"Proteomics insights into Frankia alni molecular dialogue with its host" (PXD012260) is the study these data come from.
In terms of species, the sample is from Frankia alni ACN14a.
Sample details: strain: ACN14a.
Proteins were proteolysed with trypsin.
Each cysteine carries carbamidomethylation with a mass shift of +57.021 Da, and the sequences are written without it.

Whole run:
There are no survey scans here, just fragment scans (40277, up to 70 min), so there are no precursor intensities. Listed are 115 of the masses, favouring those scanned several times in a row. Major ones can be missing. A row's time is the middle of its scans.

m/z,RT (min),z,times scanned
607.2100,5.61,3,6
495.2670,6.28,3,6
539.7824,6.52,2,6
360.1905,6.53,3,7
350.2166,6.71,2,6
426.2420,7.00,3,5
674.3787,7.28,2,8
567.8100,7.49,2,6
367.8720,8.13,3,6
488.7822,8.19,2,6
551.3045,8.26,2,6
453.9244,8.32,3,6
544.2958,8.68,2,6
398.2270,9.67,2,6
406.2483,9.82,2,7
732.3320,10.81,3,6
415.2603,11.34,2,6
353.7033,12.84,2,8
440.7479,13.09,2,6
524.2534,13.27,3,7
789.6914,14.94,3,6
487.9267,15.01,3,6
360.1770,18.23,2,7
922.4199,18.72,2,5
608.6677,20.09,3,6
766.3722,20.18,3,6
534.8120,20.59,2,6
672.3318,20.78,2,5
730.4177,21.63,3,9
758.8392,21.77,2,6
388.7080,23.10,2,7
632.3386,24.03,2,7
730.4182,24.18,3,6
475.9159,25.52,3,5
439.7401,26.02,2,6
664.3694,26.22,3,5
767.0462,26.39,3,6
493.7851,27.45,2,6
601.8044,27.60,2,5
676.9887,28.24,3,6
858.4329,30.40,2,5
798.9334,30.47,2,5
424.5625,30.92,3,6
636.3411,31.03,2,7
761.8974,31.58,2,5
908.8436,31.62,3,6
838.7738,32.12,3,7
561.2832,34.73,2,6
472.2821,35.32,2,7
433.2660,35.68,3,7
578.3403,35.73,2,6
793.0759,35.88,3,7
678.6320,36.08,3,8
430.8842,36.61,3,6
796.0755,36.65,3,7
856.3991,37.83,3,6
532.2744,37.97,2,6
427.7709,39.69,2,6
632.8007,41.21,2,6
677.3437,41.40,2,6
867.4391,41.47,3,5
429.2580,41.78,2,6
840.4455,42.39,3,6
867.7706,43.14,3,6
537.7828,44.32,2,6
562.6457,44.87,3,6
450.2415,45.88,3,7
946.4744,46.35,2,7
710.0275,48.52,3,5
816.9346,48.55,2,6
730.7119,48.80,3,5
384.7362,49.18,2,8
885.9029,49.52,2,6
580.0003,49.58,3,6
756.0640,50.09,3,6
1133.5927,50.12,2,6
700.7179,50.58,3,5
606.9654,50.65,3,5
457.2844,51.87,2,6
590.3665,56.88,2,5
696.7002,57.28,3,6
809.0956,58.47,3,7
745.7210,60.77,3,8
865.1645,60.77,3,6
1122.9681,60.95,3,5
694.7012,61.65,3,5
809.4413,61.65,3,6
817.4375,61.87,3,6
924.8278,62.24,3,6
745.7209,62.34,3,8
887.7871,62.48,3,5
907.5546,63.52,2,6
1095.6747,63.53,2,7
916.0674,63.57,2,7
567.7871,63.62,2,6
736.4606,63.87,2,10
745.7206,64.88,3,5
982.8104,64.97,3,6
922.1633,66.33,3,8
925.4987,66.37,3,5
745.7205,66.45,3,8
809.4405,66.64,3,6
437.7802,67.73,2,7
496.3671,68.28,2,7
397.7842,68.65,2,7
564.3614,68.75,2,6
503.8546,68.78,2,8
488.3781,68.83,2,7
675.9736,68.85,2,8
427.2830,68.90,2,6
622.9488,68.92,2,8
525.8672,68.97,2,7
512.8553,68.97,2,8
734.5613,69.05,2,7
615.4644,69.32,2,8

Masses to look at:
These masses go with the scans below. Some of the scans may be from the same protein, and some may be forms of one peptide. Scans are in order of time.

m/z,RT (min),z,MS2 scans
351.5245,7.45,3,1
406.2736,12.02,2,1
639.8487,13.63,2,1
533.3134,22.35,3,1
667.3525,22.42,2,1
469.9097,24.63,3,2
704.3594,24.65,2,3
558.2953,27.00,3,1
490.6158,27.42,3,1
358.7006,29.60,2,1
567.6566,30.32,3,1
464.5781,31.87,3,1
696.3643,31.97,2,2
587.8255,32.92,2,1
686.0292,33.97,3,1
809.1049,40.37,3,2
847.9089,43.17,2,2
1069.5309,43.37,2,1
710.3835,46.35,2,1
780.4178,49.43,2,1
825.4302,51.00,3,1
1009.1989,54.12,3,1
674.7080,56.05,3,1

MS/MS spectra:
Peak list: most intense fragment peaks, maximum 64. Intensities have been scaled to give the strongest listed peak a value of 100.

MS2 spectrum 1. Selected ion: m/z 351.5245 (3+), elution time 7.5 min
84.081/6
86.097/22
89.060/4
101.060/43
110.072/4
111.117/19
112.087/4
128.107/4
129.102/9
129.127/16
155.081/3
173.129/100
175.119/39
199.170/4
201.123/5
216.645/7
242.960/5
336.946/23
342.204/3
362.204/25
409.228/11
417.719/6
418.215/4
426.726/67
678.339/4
Ion assignments: 175.119 = y1; 409.228 = y3; 362.204 = y6²⁺; 426.726 = y7²⁺; 201.123 = b2; 417.719 = y7-H2O²⁺; 418.215 = y7-NH3²⁺; 173.129 = a2; 86.097 = imm L/I; 110.072 = imm H; 112.087 = imm R-NH3
Candidate: SIEASRPHR
Conf.: favoured
Runners-up: none close

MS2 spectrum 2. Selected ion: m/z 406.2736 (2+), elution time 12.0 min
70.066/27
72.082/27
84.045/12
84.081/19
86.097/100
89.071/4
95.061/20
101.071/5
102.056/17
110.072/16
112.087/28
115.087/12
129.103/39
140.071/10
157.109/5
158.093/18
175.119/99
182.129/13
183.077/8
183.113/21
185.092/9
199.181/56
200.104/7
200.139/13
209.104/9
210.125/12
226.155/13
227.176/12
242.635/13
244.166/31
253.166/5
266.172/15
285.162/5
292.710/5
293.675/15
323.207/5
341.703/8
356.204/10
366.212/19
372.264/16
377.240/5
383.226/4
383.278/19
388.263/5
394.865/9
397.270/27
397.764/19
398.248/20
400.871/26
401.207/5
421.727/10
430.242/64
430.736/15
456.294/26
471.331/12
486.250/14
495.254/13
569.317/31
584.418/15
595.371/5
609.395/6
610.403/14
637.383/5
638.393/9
Ion assignments: no ion series assigned
Candidate: unknown

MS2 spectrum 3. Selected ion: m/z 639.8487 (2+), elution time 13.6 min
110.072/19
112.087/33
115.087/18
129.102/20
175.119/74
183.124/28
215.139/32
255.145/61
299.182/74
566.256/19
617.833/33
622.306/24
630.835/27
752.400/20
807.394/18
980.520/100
Ion assignments: 175.119 = y1; 980.520 = y10; 299.182 = b3; 752.400 = b8; 255.145 = y2-NH3; 115.087 = a2; 630.835 = precursor-H2O²⁺; 112.087 = imm R-NH3
Candidate: AARPTPSAPASPR
Conf.: favoured
Runners-up: none close

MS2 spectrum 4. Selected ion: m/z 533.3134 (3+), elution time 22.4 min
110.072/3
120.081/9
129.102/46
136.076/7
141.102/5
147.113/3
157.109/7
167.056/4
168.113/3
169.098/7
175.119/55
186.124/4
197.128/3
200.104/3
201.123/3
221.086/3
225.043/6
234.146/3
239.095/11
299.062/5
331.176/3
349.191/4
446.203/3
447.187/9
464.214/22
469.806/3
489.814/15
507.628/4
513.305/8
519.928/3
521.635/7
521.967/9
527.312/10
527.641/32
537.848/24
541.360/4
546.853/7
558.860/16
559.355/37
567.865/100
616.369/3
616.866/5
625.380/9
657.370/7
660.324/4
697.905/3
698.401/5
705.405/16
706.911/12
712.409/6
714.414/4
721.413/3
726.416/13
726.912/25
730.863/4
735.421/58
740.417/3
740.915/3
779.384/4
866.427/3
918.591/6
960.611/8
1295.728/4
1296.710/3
Ion assignments: 175.119 = y1; 541.360 = y4; 469.806 = y8²⁺; 567.865 = y10²⁺; 625.380 = y11²⁺; 706.911 = y12²⁺; 735.421 = y13²⁺; 186.124 = b2; 349.191 = b3; 464.214 = b4; 712.409 = b13²⁺; 157.109 = y1-H2O; 559.355 = y10-NH3²⁺; 616.369 = y11-H2O²⁺; 616.866 = y11-NH3²⁺; 697.905 = y12-H2O²⁺; 698.401 = y12-NH3²⁺; 726.416 = y13-H2O²⁺; 726.912 = y13-NH3²⁺; 168.113 = b2-H2O; 169.098 = b2-NH3; 331.176 = b3-H2O; 446.203 = b4-H2O; 447.187 = b4-NH3; 527.312 = precursor-H2O³⁺; 527.641 = precursor-NH3³⁺; 197.128 = internal-PV; 136.076 = imm Y
Candidate: KGYDPVLGARPLRR
Conf.: secure
Runners-up: none close

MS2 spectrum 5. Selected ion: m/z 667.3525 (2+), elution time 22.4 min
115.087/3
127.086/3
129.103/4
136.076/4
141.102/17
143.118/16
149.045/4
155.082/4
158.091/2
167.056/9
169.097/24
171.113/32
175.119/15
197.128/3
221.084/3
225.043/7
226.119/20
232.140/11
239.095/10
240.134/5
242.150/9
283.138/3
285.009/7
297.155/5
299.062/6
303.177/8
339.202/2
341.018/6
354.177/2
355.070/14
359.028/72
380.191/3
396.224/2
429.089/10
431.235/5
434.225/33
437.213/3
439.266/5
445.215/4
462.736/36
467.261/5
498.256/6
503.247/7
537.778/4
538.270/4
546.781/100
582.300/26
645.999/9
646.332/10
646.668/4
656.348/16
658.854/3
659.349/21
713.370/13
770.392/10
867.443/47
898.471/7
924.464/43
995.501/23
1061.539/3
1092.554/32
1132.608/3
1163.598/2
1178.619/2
Ion assignments: 175.119 = y1; 232.140 = y2; 303.177 = y3; 431.235 = y4; 656.348 = y6; 713.370 = y7; 770.392 = y8; 867.443 = y9; 434.225 = y9²⁺; 924.464 = y10; 462.736 = y10²⁺; 995.501 = y11; 498.256 = y11²⁺; 1092.554 = y12; 546.781 = y12²⁺; 1163.598 = y13; 582.300 = y13²⁺; 171.113 = b2; 242.150 = b3; 339.202 = b4; 467.261 = b6; 158.091 = y1-NH3; 538.270 = y12-NH3²⁺; 143.118 = a2; 439.266 = a6; 127.086 = internal-GP-CO; 141.102 = internal-AP-CO; 155.082 = internal-GP; 169.097 = internal-AP; 226.119 = internal-PQ; 240.134 = internal-APA; 283.138 = internal-GPQ; 297.155 = internal-APAG; 354.177 = internal-PQQ; 380.191 = internal-PAGPG; 437.213 = internal-PGGPQ
Candidate: GIAPAGPGGPQQAGR
Conf.: secure
Runners-up: none close

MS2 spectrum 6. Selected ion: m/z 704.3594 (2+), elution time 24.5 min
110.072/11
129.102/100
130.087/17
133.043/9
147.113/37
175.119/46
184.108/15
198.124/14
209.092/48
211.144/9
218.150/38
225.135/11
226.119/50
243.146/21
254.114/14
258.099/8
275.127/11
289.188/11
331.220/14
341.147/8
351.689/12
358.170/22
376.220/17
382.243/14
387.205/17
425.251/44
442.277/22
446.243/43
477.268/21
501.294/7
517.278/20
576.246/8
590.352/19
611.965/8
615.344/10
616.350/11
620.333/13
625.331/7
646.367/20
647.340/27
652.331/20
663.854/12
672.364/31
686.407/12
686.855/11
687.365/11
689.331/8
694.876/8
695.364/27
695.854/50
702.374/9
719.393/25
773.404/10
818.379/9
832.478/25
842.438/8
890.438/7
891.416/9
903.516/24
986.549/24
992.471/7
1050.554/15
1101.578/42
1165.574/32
Ion assignments: 147.113 = y1; 218.150 = y2; 289.188 = y3; 376.220 = y4; 477.268 = y5; 590.352 = y6; 719.393 = y7; 832.478 = y8; 903.516 = y9; 1050.554 = y10; 1165.574 = y11; 647.340 = y12²⁺; 243.146 = b2; 358.170 = b3; 576.246 = b5; 689.331 = b6; 818.379 = b7; 129.102 = y1-H2O; 130.087 = y1-NH3; 702.374 = y7-NH3; 351.689 = y7-NH3²⁺; 986.549 = y10-CH4SO; 1101.578 = y11-CH4SO; 615.344 = y12-CH4SO²⁺; 225.135 = b2-H2O; 226.119 = b2-NH3; 341.147 = b3-NH3; 625.331 = b6-CH4SO; 672.364 = precursor-CH4SO²⁺; 695.854 = precursor-NH3²⁺
Candidate: NKDM(+15.99)ALELTSAAK
Conf.: secure
Runners-up: none close
Probably mixed in: HHILSNASCTTNCVAPMAK (3+), giving 275.127 = b2; 446.243 = y4; 501.294 = b4; 517.278 = y5; 616.350 = y6; 773.404 = b7

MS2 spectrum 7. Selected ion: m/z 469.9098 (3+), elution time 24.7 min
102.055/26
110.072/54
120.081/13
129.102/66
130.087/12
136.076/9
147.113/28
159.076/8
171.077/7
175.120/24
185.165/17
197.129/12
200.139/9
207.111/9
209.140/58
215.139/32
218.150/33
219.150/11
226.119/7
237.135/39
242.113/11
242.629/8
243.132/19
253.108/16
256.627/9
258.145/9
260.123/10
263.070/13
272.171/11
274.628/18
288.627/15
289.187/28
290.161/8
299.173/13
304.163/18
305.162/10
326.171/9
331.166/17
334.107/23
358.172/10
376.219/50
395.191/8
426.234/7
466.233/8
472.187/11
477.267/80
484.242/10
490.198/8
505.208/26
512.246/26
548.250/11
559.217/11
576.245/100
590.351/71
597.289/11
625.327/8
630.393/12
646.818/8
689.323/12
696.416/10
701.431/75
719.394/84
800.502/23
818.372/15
The same neutral mass as scan 6, at another charge and at about the same time. The peaks in common include that scan's b7, y1, y2, y3, y4, y5, y6 and y7.
Ion assignments: 147.113 = y1; 218.150 = y2; 289.187 = y3; 376.219 = y4; 477.267 = y5; 590.351 = y6; 719.394 = y7; 358.172 = b3; 505.208 = b4; 253.108 = b4²⁺; 576.245 = b5; 288.627 = b5²⁺; 689.323 = b6; 818.372 = b7; 466.233 = b8²⁺; 129.102 = y1-H2O; 130.087 = y1-NH3; 200.139 = y2-H2O; 226.119 = b2-NH3; 171.077 = b3-NH3²⁺; 512.246 = b5-CH4SO; 559.217 = b5-NH3; 625.327 = b6-CH4SO; 548.250 = a5; 159.076 = internal-SA; 197.129 = internal-LT-H2O; 215.139 = internal-LT; 242.113 = internal-TSA-H2O; 243.132 = internal-LE; 260.123 = internal-TSA; 263.070 = internal-DM(+15.99); 334.107 = internal-DM(+15.99)A; 102.055 = imm E
Candidate: NKDM(+15.99)ALELTSAAK
Conf.: secure
Runners-up: none close

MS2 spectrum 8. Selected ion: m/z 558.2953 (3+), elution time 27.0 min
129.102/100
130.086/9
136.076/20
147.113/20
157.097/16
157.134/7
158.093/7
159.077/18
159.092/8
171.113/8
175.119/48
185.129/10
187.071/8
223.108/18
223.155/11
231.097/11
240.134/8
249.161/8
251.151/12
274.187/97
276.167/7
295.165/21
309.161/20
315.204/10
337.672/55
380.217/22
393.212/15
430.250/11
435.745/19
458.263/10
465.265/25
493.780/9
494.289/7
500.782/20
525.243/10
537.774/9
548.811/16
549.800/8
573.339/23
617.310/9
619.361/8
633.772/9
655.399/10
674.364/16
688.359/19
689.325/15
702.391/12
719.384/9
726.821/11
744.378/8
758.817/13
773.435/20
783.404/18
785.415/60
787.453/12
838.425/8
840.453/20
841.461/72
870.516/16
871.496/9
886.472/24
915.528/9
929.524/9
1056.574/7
Ion assignments: 175.119 = y1; 274.187 = y2; 573.339 = y5; 688.359 = y6; 785.415 = y7; 393.212 = y7²⁺; 886.472 = y8; 1056.574 = y10; 251.151 = b2; 617.310 = b5; 309.161 = b5²⁺; 337.672 = b6²⁺; 158.093 = y1-NH3; 223.155 = a2
Candidate: HLQTHGITPDAVEVR
Conf.: secure
Runners-up: none close

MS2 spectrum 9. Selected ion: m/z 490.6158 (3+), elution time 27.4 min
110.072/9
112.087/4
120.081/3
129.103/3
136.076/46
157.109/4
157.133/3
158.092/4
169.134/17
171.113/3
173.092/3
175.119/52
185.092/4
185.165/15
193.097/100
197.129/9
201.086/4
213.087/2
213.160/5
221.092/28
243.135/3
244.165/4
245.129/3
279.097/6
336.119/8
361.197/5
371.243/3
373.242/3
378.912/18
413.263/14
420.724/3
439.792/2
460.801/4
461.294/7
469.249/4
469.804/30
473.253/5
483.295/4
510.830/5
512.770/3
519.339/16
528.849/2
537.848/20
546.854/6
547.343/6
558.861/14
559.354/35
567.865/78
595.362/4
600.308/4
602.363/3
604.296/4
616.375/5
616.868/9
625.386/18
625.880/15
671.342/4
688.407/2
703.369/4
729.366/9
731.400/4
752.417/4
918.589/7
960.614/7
Compared with scan 4, this peptide measures about 128.09 Da lighter. The peaks in common include scan 4's y1, y8²⁺ and y10²⁺. Shifted by that mass: scan 4's b3 to 221.092 (b2 here), b4 to 336.119 (b3 here).
Ion assignments: 175.119 = y1; 413.263 = y7²⁺; 469.804 = y8²⁺; 519.339 = y9²⁺; 567.865 = y10²⁺; 378.912 = y10³⁺; 221.092 = b2; 336.119 = b3; 157.109 = y1-H2O; 158.092 = y1-NH3; 461.294 = y8-NH3²⁺; 510.830 = y9-NH3²⁺; 559.354 = y10-NH3²⁺; 616.375 = y11-H2O²⁺; 616.868 = y11-NH3²⁺; 193.097 = a2; 169.134 = internal-PV-CO; 171.113 = internal-LG; 185.092 = internal-DP-CO; 185.165 = internal-VL-CO; 197.129 = internal-PV; 213.087 = internal-DP; 213.160 = internal-VL; 279.097 = internal-YD; 112.087 = imm R-NH3; 136.076 = imm Y
Candidate: GYDPVLGARPLRR
Conf.: secure
Runners-up: none close

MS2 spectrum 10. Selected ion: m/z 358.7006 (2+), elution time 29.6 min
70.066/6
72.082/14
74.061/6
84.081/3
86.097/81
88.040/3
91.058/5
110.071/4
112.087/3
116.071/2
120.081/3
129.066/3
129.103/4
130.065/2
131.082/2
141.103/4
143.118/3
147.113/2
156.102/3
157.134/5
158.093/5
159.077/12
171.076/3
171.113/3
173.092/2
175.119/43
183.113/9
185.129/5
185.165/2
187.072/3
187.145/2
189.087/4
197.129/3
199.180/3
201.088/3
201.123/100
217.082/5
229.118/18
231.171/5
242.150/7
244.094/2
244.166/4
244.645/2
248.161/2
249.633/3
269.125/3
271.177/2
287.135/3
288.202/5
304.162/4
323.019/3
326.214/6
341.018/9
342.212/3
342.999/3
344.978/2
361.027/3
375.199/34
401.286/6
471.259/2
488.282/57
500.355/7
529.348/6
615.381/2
Ion assignments: no ion series assigned
Candidate: unassigned

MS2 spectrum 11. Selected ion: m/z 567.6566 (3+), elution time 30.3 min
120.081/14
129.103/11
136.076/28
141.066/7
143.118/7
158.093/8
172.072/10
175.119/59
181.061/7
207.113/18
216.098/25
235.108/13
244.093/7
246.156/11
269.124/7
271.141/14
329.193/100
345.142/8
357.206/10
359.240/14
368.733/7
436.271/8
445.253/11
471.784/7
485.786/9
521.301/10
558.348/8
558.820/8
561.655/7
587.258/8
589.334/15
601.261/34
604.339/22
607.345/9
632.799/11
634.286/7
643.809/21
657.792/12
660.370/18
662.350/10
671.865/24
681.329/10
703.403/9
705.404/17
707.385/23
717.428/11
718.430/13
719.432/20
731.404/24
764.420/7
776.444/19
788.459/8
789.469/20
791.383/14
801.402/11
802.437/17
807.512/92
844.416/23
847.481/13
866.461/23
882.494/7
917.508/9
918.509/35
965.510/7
Ion assignments: 175.119 = y1; 359.240 = y3; 589.334 = y5; 660.370 = y6; 731.404 = y7; 802.437 = y8; 965.510 = y9; 368.733 = b7²⁺; 485.786 = b9²⁺; 521.301 = b10²⁺; 607.345 = b12²⁺; 671.865 = b13²⁺; 707.385 = b14²⁺; 158.093 = y1-NH3; 357.206 = y7-H2O²⁺; 719.432 = b7-NH3; 882.494 = b8-NH3; 561.655 = precursor-H2O³⁺; 136.076 = imm Y
Candidate: LRRPAAAYAAATEALR
Conf.: secure
Runners-up: none close
Probably mixed in: SQEALSAAISR (2+), giving 216.098 = b2; 345.142 = b3; 604.339 = y6; 717.428 = y7; 788.459 = y8; 917.508 = y9

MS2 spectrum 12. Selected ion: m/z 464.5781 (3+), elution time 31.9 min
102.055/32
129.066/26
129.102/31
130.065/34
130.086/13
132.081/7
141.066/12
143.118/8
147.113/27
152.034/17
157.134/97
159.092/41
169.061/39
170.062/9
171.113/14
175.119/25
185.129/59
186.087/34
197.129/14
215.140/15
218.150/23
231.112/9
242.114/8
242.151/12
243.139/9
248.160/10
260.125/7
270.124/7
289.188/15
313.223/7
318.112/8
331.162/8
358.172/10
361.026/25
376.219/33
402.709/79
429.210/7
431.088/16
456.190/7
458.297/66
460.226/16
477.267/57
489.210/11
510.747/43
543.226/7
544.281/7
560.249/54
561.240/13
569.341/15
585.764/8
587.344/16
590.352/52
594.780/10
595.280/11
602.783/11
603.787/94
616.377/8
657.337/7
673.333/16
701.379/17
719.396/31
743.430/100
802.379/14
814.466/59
Relative to scan 6, the neutral mass is about 15.99 Da lighter. The peaks in common include scan 6's b3, y1, y2, y3, y4, y5, y6 and y7. Moved by the same mass: scan 6's b5 to 560.249, b6 to 673.333, b7 to 802.379.
Ion assignments: 147.113 = y1; 218.150 = y2; 289.188 = y3; 376.219 = y4; 477.267 = y5; 590.352 = y6; 719.396 = y7; 358.172 = b3; 489.210 = b4; 560.249 = b5; 673.333 = b6; 802.379 = b7; 129.102 = y1-H2O; 130.086 = y1-NH3; 701.379 = y7-H2O; 814.466 = y8-H2O; 543.226 = b5-NH3; 242.114 = internal-TSA-H2O; 260.125 = internal-TSA; 318.112 = internal-DMA; 331.162 = internal-TSAA; 102.055 = imm E
Candidate: NKDMALELTSAAK
Conf.: secure
Runners-up: none close
Probably mixed in: LAGVEPLTK (2+), giving 185.129 = b2; 242.151 = b3; 248.160 = y2; 458.297 = y4; 587.344 = y5; 743.430 = y7

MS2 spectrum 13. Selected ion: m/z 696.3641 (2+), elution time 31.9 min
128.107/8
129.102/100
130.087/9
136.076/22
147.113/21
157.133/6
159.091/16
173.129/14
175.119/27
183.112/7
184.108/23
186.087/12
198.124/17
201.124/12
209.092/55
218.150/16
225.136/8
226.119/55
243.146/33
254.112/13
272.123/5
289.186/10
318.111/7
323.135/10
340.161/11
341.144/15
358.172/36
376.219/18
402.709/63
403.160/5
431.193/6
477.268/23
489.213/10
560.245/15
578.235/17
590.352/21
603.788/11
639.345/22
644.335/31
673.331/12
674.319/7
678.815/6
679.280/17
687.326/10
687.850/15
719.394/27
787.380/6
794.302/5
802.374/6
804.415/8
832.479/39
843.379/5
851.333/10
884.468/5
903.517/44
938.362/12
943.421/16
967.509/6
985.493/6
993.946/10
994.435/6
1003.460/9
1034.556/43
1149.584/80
The same neutral mass as scan 12, at another charge and at about the same time. Shared peaks include scan 12's b7, y1, y2, y3, y4, y5, y6 and y7.
Ion assignments: 147.113 = y1; 218.150 = y2; 289.186 = y3; 376.219 = y4; 477.268 = y5; 590.352 = y6; 719.394 = y7; 832.479 = y8; 903.517 = y9; 1034.556 = y10; 1149.584 = y11; 639.345 = y12²⁺; 243.146 = b2; 358.172 = b3; 489.213 = b4; 560.245 = b5; 673.331 = b6; 802.374 = b7; 129.102 = y1-H2O; 130.087 = y1-NH3; 201.124 = y2-NH3; 225.136 = b2-H2O; 226.119 = b2-NH3; 340.161 = b3-H2O; 341.144 = b3-NH3; 687.850 = precursor-NH3²⁺; 318.111 = internal-DMA; 431.193 = internal-DMAL
Candidate: NKDMALELTSAAK
Conf.: secure
Runners-up: none close
Probably mixed in: VTAEDRVLTYSGDTGACDR (3+), giving 175.119 = y1; 578.235 = y5; 679.280 = y6; 851.333 = y8; 938.362 = y9

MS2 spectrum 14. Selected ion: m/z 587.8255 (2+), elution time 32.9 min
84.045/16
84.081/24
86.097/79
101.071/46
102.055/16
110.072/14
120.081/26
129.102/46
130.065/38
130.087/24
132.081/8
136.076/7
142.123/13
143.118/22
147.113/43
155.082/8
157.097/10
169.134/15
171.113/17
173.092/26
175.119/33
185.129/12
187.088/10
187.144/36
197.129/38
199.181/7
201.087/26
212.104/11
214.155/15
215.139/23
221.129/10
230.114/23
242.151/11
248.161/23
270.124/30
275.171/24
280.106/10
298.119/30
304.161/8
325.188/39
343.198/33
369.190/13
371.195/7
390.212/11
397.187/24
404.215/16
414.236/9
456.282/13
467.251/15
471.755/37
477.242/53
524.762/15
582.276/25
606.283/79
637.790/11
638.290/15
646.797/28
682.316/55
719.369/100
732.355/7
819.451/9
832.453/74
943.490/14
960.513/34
Ion assignments: 175.119 = y1; 390.212 = y3; 477.242 = y4; 606.283 = y5; 719.369 = y6; 832.453 = y7; 960.513 = y8; 215.139 = b2; 343.198 = b3; 456.282 = b4; 943.490 = y8-NH3; 471.755 = y8-H2O²⁺; 197.129 = b2-H2O; 325.188 = b3-H2O; 187.144 = a2; 212.104 = internal-TQ-H2O; 214.155 = internal-QL-CO; 230.114 = internal-TQ; 242.151 = internal-QL; 84.045 = imm E-H2O; 86.097 = imm L/I; 101.071 = imm Q; 102.055 = imm E
Candidate: LTQLLESTNR
Conf.: secure
Runners-up: none close

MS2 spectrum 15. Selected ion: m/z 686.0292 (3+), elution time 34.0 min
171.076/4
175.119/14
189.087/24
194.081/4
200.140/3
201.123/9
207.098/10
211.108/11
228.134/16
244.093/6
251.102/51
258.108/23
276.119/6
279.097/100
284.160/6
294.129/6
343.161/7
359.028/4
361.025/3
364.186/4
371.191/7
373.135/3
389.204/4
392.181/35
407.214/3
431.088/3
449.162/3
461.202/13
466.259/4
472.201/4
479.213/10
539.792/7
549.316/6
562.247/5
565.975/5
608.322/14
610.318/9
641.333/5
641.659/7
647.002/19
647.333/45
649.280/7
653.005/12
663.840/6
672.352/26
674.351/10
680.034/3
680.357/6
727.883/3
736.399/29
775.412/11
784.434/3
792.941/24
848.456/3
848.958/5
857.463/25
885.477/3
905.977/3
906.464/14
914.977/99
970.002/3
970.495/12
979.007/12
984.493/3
Ion assignments: 175.119 = y1; 549.316 = y4; 775.412 = y6; 466.259 = y7²⁺; 539.792 = y8²⁺; 608.322 = y9²⁺; 672.352 = y10²⁺; 736.399 = y11²⁺; 792.941 = y12²⁺; 857.463 = y13²⁺; 914.977 = y14²⁺; 610.318 = y14³⁺; 979.007 = y15²⁺; 653.005 = y15³⁺; 228.134 = b2; 343.161 = b3; 472.201 = b4; 641.333 = b10²⁺; 663.840 = y10-NH3²⁺; 727.883 = y11-NH3²⁺; 784.434 = y12-NH3²⁺; 848.456 = y13-H2O²⁺; 905.977 = y14-H2O²⁺; 906.464 = y14-NH3²⁺; 970.002 = y15-H2O²⁺; 970.495 = y15-NH3²⁺; 211.108 = b2-NH3; 200.140 = a2; 680.357 = precursor-NH3³⁺; 244.093 = internal-QD; 373.135 = internal-QDE; 848.958 = y13-H2O²⁺+i
Candidate: VQDELKQHFRPEFLNR
Conf.: secure
Runners-up: none close

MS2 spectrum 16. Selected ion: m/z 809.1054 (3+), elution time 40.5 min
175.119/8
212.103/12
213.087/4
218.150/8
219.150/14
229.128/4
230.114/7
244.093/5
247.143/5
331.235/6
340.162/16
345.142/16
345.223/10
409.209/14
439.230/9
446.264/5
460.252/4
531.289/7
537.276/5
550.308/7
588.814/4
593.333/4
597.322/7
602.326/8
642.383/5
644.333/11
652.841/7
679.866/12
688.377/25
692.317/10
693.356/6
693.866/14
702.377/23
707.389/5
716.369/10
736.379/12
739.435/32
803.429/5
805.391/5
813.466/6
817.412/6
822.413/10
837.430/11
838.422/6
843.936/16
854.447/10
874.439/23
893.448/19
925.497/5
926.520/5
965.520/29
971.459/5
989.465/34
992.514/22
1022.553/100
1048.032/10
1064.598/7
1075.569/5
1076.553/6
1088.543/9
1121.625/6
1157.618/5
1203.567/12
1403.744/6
Ion assignments: 218.150 = y2; 331.235 = y3; 446.264 = y4; 642.383 = y6; 739.435 = y7; 925.497 = y9; 1022.553 = y10; 1121.625 = y11; 247.143 = b2; 550.308 = b4; 736.379 = b6; 837.430 = b7; 965.520 = b8; 588.814 = b10²⁺; 652.841 = b11²⁺; 1403.744 = b12; 702.377 = b12²⁺; 843.936 = b15²⁺; 1048.032 = b19²⁺; 644.333 = b11-NH3²⁺; 693.866 = b12-NH3²⁺; 219.150 = a2; 803.429 = precursor-NH3³⁺; 212.103 = internal-PN; 213.087 = internal-PD; 340.162 = internal-PNQ; 409.209 = internal-PPVD; 439.230 = internal-PNQV; 593.333 = internal-PPVDLA
Candidate: FVFRGETKPNQVPDAPPVDLAK
Conf.: probable
Runners-up: none close
Probably mixed in: SLQHAGIDAVTQDVDGTNAADVAR (3+), giving 175.119 = y1; 345.223 = y3; 460.252 = y4; 531.289 = y5; 537.276 = b5; 602.326 = y6; 707.389 = b7; 716.369 = y7; 817.412 = y8; 822.413 = b8; 874.439 = y9; 893.448 = b9; 989.465 = y10; 992.514 = b10; 1203.567 = y12

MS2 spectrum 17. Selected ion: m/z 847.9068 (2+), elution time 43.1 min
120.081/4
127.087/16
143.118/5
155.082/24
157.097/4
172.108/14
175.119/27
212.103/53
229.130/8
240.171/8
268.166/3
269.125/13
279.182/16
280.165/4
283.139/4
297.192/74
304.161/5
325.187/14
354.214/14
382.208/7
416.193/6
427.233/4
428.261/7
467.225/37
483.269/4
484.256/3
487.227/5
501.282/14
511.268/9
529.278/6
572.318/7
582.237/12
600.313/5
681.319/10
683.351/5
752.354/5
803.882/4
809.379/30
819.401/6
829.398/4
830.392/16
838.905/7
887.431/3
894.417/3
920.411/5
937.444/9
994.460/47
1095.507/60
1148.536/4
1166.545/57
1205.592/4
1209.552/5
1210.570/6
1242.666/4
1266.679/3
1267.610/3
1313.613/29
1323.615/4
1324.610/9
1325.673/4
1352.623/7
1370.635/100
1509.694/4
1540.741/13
Ion assignments: 175.119 = y1; 304.161 = y2; 467.225 = y3; 681.319 = y5; 752.354 = y6; 809.379 = y7; 937.444 = y8; 994.460 = y9; 1095.507 = y10; 1166.545 = y11; 1313.613 = y12; 1370.635 = y13; 1540.741 = y15; 819.401 = y16²⁺; 155.082 = b2; 212.103 = b3; 325.187 = b4; 382.208 = b5; 529.278 = b6; 600.313 = b7; 920.411 = y8-NH3; 1148.536 = y11-H2O; 1352.623 = y13-H2O; 511.268 = b6-H2O; 683.351 = b8-H2O; 127.087 = a2; 297.192 = a4; 354.214 = a5; 501.282 = a6; 572.318 = a7; 838.905 = precursor-H2O²⁺; 268.166 = internal-PGI; 120.081 = imm F
Candidate: GPGIGFATGQGAVDYER
Conf.: secure
Runners-up: none close

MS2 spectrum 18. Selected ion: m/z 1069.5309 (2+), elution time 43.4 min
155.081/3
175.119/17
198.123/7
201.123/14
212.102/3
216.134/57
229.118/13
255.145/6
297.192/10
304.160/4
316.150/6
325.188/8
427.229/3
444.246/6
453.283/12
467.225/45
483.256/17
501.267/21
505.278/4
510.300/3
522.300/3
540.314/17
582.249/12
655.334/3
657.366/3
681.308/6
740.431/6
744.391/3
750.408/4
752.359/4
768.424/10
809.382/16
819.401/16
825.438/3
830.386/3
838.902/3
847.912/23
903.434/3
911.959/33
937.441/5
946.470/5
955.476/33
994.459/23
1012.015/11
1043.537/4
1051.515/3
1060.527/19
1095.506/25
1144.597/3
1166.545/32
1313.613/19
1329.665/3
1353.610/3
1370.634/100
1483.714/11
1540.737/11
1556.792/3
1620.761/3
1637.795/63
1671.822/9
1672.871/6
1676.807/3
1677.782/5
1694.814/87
Compared with scan 17, this peptide measures about 443.25 Da heavier. Recurring here: that scan's y8, y9, y10, y11, y12, y13, y15 and y16²⁺. Shifted by that mass: scan 17's b4 to 768.424 (b8 here), b5 to 825.438 (b9 here).
Ion assignments: 175.119 = y1; 304.160 = y2; 467.225 = y3; 582.249 = y4; 752.359 = y6; 809.382 = y7; 937.441 = y8; 994.459 = y9; 1095.506 = y10; 1166.545 = y11; 1313.613 = y12; 1370.634 = y13; 1483.714 = y14; 1540.737 = y15; 1637.795 = y16; 819.401 = y16²⁺; 1694.814 = y17; 847.912 = y17²⁺; 911.959 = y18²⁺; 955.476 = y19²⁺; 1012.015 = y20²⁺; 229.118 = b2; 316.150 = b3; 444.246 = b4; 501.267 = b5; 655.334 = b7; 768.424 = b8; 825.438 = b9; 1144.597 = b12; 1329.665 = b14; 1556.792 = b17; 1671.822 = b18; 1353.610 = y13-NH3; 1620.761 = y16-NH3; 1676.807 = y17-H2O; 1677.782 = y17-NH3; 838.902 = y17-H2O²⁺; 903.434 = y18-NH3²⁺; 946.470 = y19-H2O²⁺; 483.256 = b5-H2O; 750.408 = b8-H2O; 201.123 = a2; 740.431 = a8; 1060.527 = precursor-H2O²⁺; 155.081 = internal-GP; 198.123 = internal-SK-H2O; 212.102 = internal-GPG; 216.134 = internal-SK; 325.188 = internal-GPGI
Candidate: DISKGPGIGFATGQGAVDYER
Conf.: secure
Runners-up: none close

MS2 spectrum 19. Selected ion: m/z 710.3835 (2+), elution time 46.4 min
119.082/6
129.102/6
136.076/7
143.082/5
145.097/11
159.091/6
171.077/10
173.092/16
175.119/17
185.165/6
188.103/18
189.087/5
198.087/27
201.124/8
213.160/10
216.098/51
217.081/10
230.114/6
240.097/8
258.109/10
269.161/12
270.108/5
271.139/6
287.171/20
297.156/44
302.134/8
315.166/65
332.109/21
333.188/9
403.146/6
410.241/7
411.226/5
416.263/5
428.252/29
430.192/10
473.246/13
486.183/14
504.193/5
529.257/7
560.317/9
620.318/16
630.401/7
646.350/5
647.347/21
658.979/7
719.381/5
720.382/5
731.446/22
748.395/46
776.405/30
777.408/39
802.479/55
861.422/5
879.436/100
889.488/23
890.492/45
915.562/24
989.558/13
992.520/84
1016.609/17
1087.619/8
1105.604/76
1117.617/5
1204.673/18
Ion assignments: 175.119 = y1; 333.188 = y3; 560.317 = y5; 647.347 = y6; 748.395 = y7; 879.436 = y8; 992.520 = y9; 1105.604 = y10; 1204.673 = y11; 216.098 = b2; 315.166 = b3; 428.252 = b4; 861.422 = y8-H2O; 198.087 = b2-H2O; 297.156 = b3-H2O; 410.241 = b4-H2O; 411.226 = b4-NH3; 188.103 = a2; 287.171 = a3; 171.077 = internal-TS-H2O; 185.165 = internal-VL-CO; 189.087 = internal-TS; 201.124 = internal-TV; 213.160 = internal-VL
Candidate: NTVLIMTSNLGTR
Conf.: secure
Runners-up: none close

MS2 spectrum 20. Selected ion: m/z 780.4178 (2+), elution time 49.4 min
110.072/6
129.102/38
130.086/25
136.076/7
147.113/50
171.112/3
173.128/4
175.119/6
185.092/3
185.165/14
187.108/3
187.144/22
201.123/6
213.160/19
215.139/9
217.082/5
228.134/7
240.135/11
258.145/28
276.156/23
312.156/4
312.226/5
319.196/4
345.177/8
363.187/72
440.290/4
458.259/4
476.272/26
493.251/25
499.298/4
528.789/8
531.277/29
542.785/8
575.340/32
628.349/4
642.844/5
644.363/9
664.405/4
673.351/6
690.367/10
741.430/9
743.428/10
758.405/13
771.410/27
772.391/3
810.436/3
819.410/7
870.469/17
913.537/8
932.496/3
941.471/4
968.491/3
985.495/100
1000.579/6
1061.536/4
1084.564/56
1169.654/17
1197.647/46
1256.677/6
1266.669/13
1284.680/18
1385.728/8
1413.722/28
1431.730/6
Ion assignments: 147.113 = y1; 276.156 = y2; 363.187 = y3; 476.272 = y4; 575.340 = y5; 690.367 = y6; 819.410 = y7; 932.496 = y8; 1061.536 = y9; 531.277 = y9²⁺; 673.351 = y11²⁺; 215.139 = b2; 499.298 = b4; 741.430 = b6; 870.469 = b7; 985.495 = b8; 493.251 = b8²⁺; 1084.564 = b9; 542.785 = b9²⁺; 1197.647 = b10; 1284.680 = b11; 642.844 = b11²⁺; 1413.722 = b12; 129.102 = y1-H2O; 130.086 = y1-NH3; 258.145 = y2-H2O; 345.177 = y3-H2O; 458.259 = y4-H2O; 1266.669 = b11-H2O; 187.144 = a2; 1169.654 = a10; 1256.677 = a11; 1385.728 = a12; 771.410 = precursor-H2O²⁺; 173.128 = internal-LS-CO; 185.165 = internal-VL-CO; 201.123 = internal-LS; 213.160 = internal-VL; 217.082 = internal-SE
Candidate: TIQREIEDVLSEK
Conf.: secure
Runners-up: none close

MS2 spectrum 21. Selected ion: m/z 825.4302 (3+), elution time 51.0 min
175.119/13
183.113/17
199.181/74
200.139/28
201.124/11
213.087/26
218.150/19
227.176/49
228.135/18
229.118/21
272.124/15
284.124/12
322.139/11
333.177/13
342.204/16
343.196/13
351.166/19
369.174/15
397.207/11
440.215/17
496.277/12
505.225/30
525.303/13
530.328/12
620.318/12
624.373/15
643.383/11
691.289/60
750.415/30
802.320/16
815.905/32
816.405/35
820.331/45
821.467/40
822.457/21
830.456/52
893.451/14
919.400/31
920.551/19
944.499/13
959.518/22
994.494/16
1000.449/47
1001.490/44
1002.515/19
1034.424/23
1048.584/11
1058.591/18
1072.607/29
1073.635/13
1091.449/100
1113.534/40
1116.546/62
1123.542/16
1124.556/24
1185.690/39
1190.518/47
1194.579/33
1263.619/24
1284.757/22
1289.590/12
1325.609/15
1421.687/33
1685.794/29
Ion assignments: 218.150 = y2; 333.177 = y3; 505.225 = y5; 691.289 = y7; 820.331 = y8; 919.400 = y9; 1034.424 = y10; 1091.449 = y11; 1190.518 = y12; 1289.590 = y13; 1685.794 = y17; 1124.556 = y22²⁺; 227.176 = b2; 1072.607 = b10; 1185.690 = b11; 1284.757 = b12; 200.139 = y2-H2O; 201.124 = y2-NH3; 802.320 = y8-H2O; 643.383 = b6-H2O; 199.181 = a2; 229.118 = internal-VE; 272.124 = internal-VGD; 284.124 = internal-PGE; 322.139 = internal-YGT; 342.204 = internal-EIV; 397.207 = internal-PGEI; 496.277 = internal-PGEIV
Candidate: ILYGTLKPGEIVVGDVEGEGDDAK
Conf.: secure
Runners-up: none close

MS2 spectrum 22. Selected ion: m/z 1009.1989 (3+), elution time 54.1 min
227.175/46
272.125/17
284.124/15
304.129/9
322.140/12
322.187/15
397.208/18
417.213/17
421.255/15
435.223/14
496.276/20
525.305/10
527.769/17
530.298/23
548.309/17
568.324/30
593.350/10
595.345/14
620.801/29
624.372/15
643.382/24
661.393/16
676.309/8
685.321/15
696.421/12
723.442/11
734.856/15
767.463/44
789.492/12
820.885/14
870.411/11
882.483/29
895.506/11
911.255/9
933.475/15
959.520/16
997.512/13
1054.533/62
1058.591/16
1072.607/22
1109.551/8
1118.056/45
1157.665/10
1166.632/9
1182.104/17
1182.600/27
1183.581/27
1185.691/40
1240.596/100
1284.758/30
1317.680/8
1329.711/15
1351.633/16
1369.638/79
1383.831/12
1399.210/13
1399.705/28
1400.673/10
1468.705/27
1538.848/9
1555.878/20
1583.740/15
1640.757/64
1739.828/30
Ion assignments: 322.187 = y2; 421.255 = y3; 568.324 = y4; 696.421 = y5; 767.463 = y6; 882.483 = y7; 997.512 = y8; 1054.533 = y9; 527.769 = y9²⁺; 1183.581 = y10; 1240.596 = y11; 620.801 = y11²⁺; 1369.638 = y12; 685.321 = y12²⁺; 1468.705 = y13; 734.856 = y13²⁺; 1583.740 = y14; 1640.757 = y15; 820.885 = y15²⁺; 1739.828 = y16; 870.411 = y16²⁺; 1118.056 = y21²⁺; 1182.104 = y22²⁺; 1317.680 = y25²⁺; 1399.210 = y26²⁺; 227.175 = b2; 548.309 = b5; 661.393 = b6; 789.492 = b7; 1072.607 = b10; 1185.691 = b11; 593.350 = b11²⁺; 1284.758 = b12; 1383.831 = b13; 1555.878 = b15; 1351.633 = y12-H2O; 676.309 = y12-H2O²⁺; 1109.551 = y21-NH3²⁺; 530.298 = b5-H2O; 643.382 = b6-H2O; 1538.848 = b15-NH3; 272.125 = internal-VGD; 284.124 = internal-PGE; 304.129 = internal-YGT-H2O; 322.140 = internal-YGT; 397.208 = internal-PGEI; 435.223 = internal-LYGT; 496.276 = internal-PGEIV; 595.345 = internal-PGEIVV; 1182.600 = y22²⁺+i; 1399.705 = y26²⁺+i
Candidate: ILYGTLKPGEIVVGDVEGEGDDAKFVFR as its M+2 isotope
Conf.: secure
Runners-up: none close

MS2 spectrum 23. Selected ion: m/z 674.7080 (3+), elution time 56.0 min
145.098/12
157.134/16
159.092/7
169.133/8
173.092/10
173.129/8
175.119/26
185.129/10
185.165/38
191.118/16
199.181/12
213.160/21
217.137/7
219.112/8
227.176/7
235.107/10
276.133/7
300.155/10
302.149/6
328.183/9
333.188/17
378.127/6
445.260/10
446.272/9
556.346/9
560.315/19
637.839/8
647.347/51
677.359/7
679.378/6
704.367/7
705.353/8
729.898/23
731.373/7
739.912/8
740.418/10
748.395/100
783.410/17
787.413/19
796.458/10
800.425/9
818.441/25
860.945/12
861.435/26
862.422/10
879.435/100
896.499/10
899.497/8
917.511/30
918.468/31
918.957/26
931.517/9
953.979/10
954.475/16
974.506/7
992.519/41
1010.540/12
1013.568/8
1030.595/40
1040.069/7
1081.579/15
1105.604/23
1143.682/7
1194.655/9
Compared with scan 19, this peptide measures about 602.35 Da heavier. The peaks in common include that scan's y1, y3, y5, y6, y7, y8, y9 and y10. Shifted by that mass: scan 19's b2 to 818.441 (b7 here), b3 to 917.511 (b8 here), b4 to 1030.595 (b9 here).
Ion assignments: 175.119 = y1; 333.188 = y3; 446.272 = y4; 560.315 = y5; 647.347 = y6; 748.395 = y7; 879.435 = y8; 992.519 = y9; 1105.604 = y10; 213.160 = b2; 328.183 = b3; 818.441 = b7; 917.511 = b8; 1030.595 = b9; 1143.682 = b10; 731.373 = y7-NH3; 974.506 = y9-H2O; 800.425 = b7-H2O; 899.497 = b8-H2O; 1013.568 = b9-NH3; 679.378 = b12-H2O²⁺; 185.165 = a2; 199.181 = internal-LI-CO; 227.176 = internal-LI
Candidate: LVDFKNTVLIMTSNLGTR
Conf.: secure
Runners-up: none close

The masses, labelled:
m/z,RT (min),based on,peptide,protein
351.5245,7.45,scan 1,SIEASRPHR (uncertain),"Uncharacterized protein (Q0RHP2), if the peptide is right"
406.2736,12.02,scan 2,no label,-
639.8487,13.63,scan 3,AARPTPSAPASPR (uncertain),"Uncharacterized protein (Q0RHP2), if the peptide is right"
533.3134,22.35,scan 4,KGYDPVLGARPLRR,clpB
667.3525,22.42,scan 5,GIAPAGPGGPQQAGR,HTH cro/C1-type domain-containing protein (Q0RNT7)
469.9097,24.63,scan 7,NKDM(+15.99)ALELTSAAK,clpB
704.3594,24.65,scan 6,NKDM(+15.99)ALELTSAAK,clpB
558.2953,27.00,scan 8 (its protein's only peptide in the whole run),HLQTHGITPDAVEVR,Uncharacterized protein (Q0RLW4) (rests on one peptide)
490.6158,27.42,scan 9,GYDPVLGARPLRR,clpB
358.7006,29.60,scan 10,no label,-
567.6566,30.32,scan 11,LRRPAAAYAAATEALR,HTH cro/C1-type domain-containing protein (Q0RNT7)
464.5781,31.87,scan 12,NKDMALELTSAAK,clpB
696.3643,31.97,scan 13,NKDMALELTSAAK,clpB
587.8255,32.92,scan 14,LTQLLESTNR,HTH cro/C1-type domain-containing protein (Q0RNT7)
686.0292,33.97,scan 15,VQDELKQHFRPEFLNR,clpB
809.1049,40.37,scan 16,FVFRGETKPNQVPDAPPVDLAK,clpB
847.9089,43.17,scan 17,GPGIGFATGQGAVDYER,clpB
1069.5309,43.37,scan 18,DISKGPGIGFATGQGAVDYER,clpB
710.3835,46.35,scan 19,NTVLIMTSNLGTR,clpB
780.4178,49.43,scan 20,TIQREIEDVLSEK,clpB
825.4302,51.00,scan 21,ILYGTLKPGEIVVGDVEGEGDDAK,clpB
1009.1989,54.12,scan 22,ILYGTLKPGEIVVGDVEGEGDDAKFVFR as its M+2 isotope,clpB
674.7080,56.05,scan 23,LVDFKNTVLIMTSNLGTR,clpB

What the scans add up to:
- Scans 4, 6, 7, 9, 12, 13, 15, 16, 17, 18, 19, 20, 21, 22 and 23: 12 peptides of ATP-dependent protease, Hsp 100, part of multi-chaperone system with DnaK, DnaJ, and GrpE (clpB, Q0RB85). These scans cover residues 651-689, 694-709, 741-753 and 759-831 of its 834 residues.
- Scans 5, 11 and 14: 3 peptides of HTH cro/C1-type domain-containing protein (FRAAL2150, Q0RNT7). These scans cover residues 133-147, 252-261 and 414-429 of its 509 residues.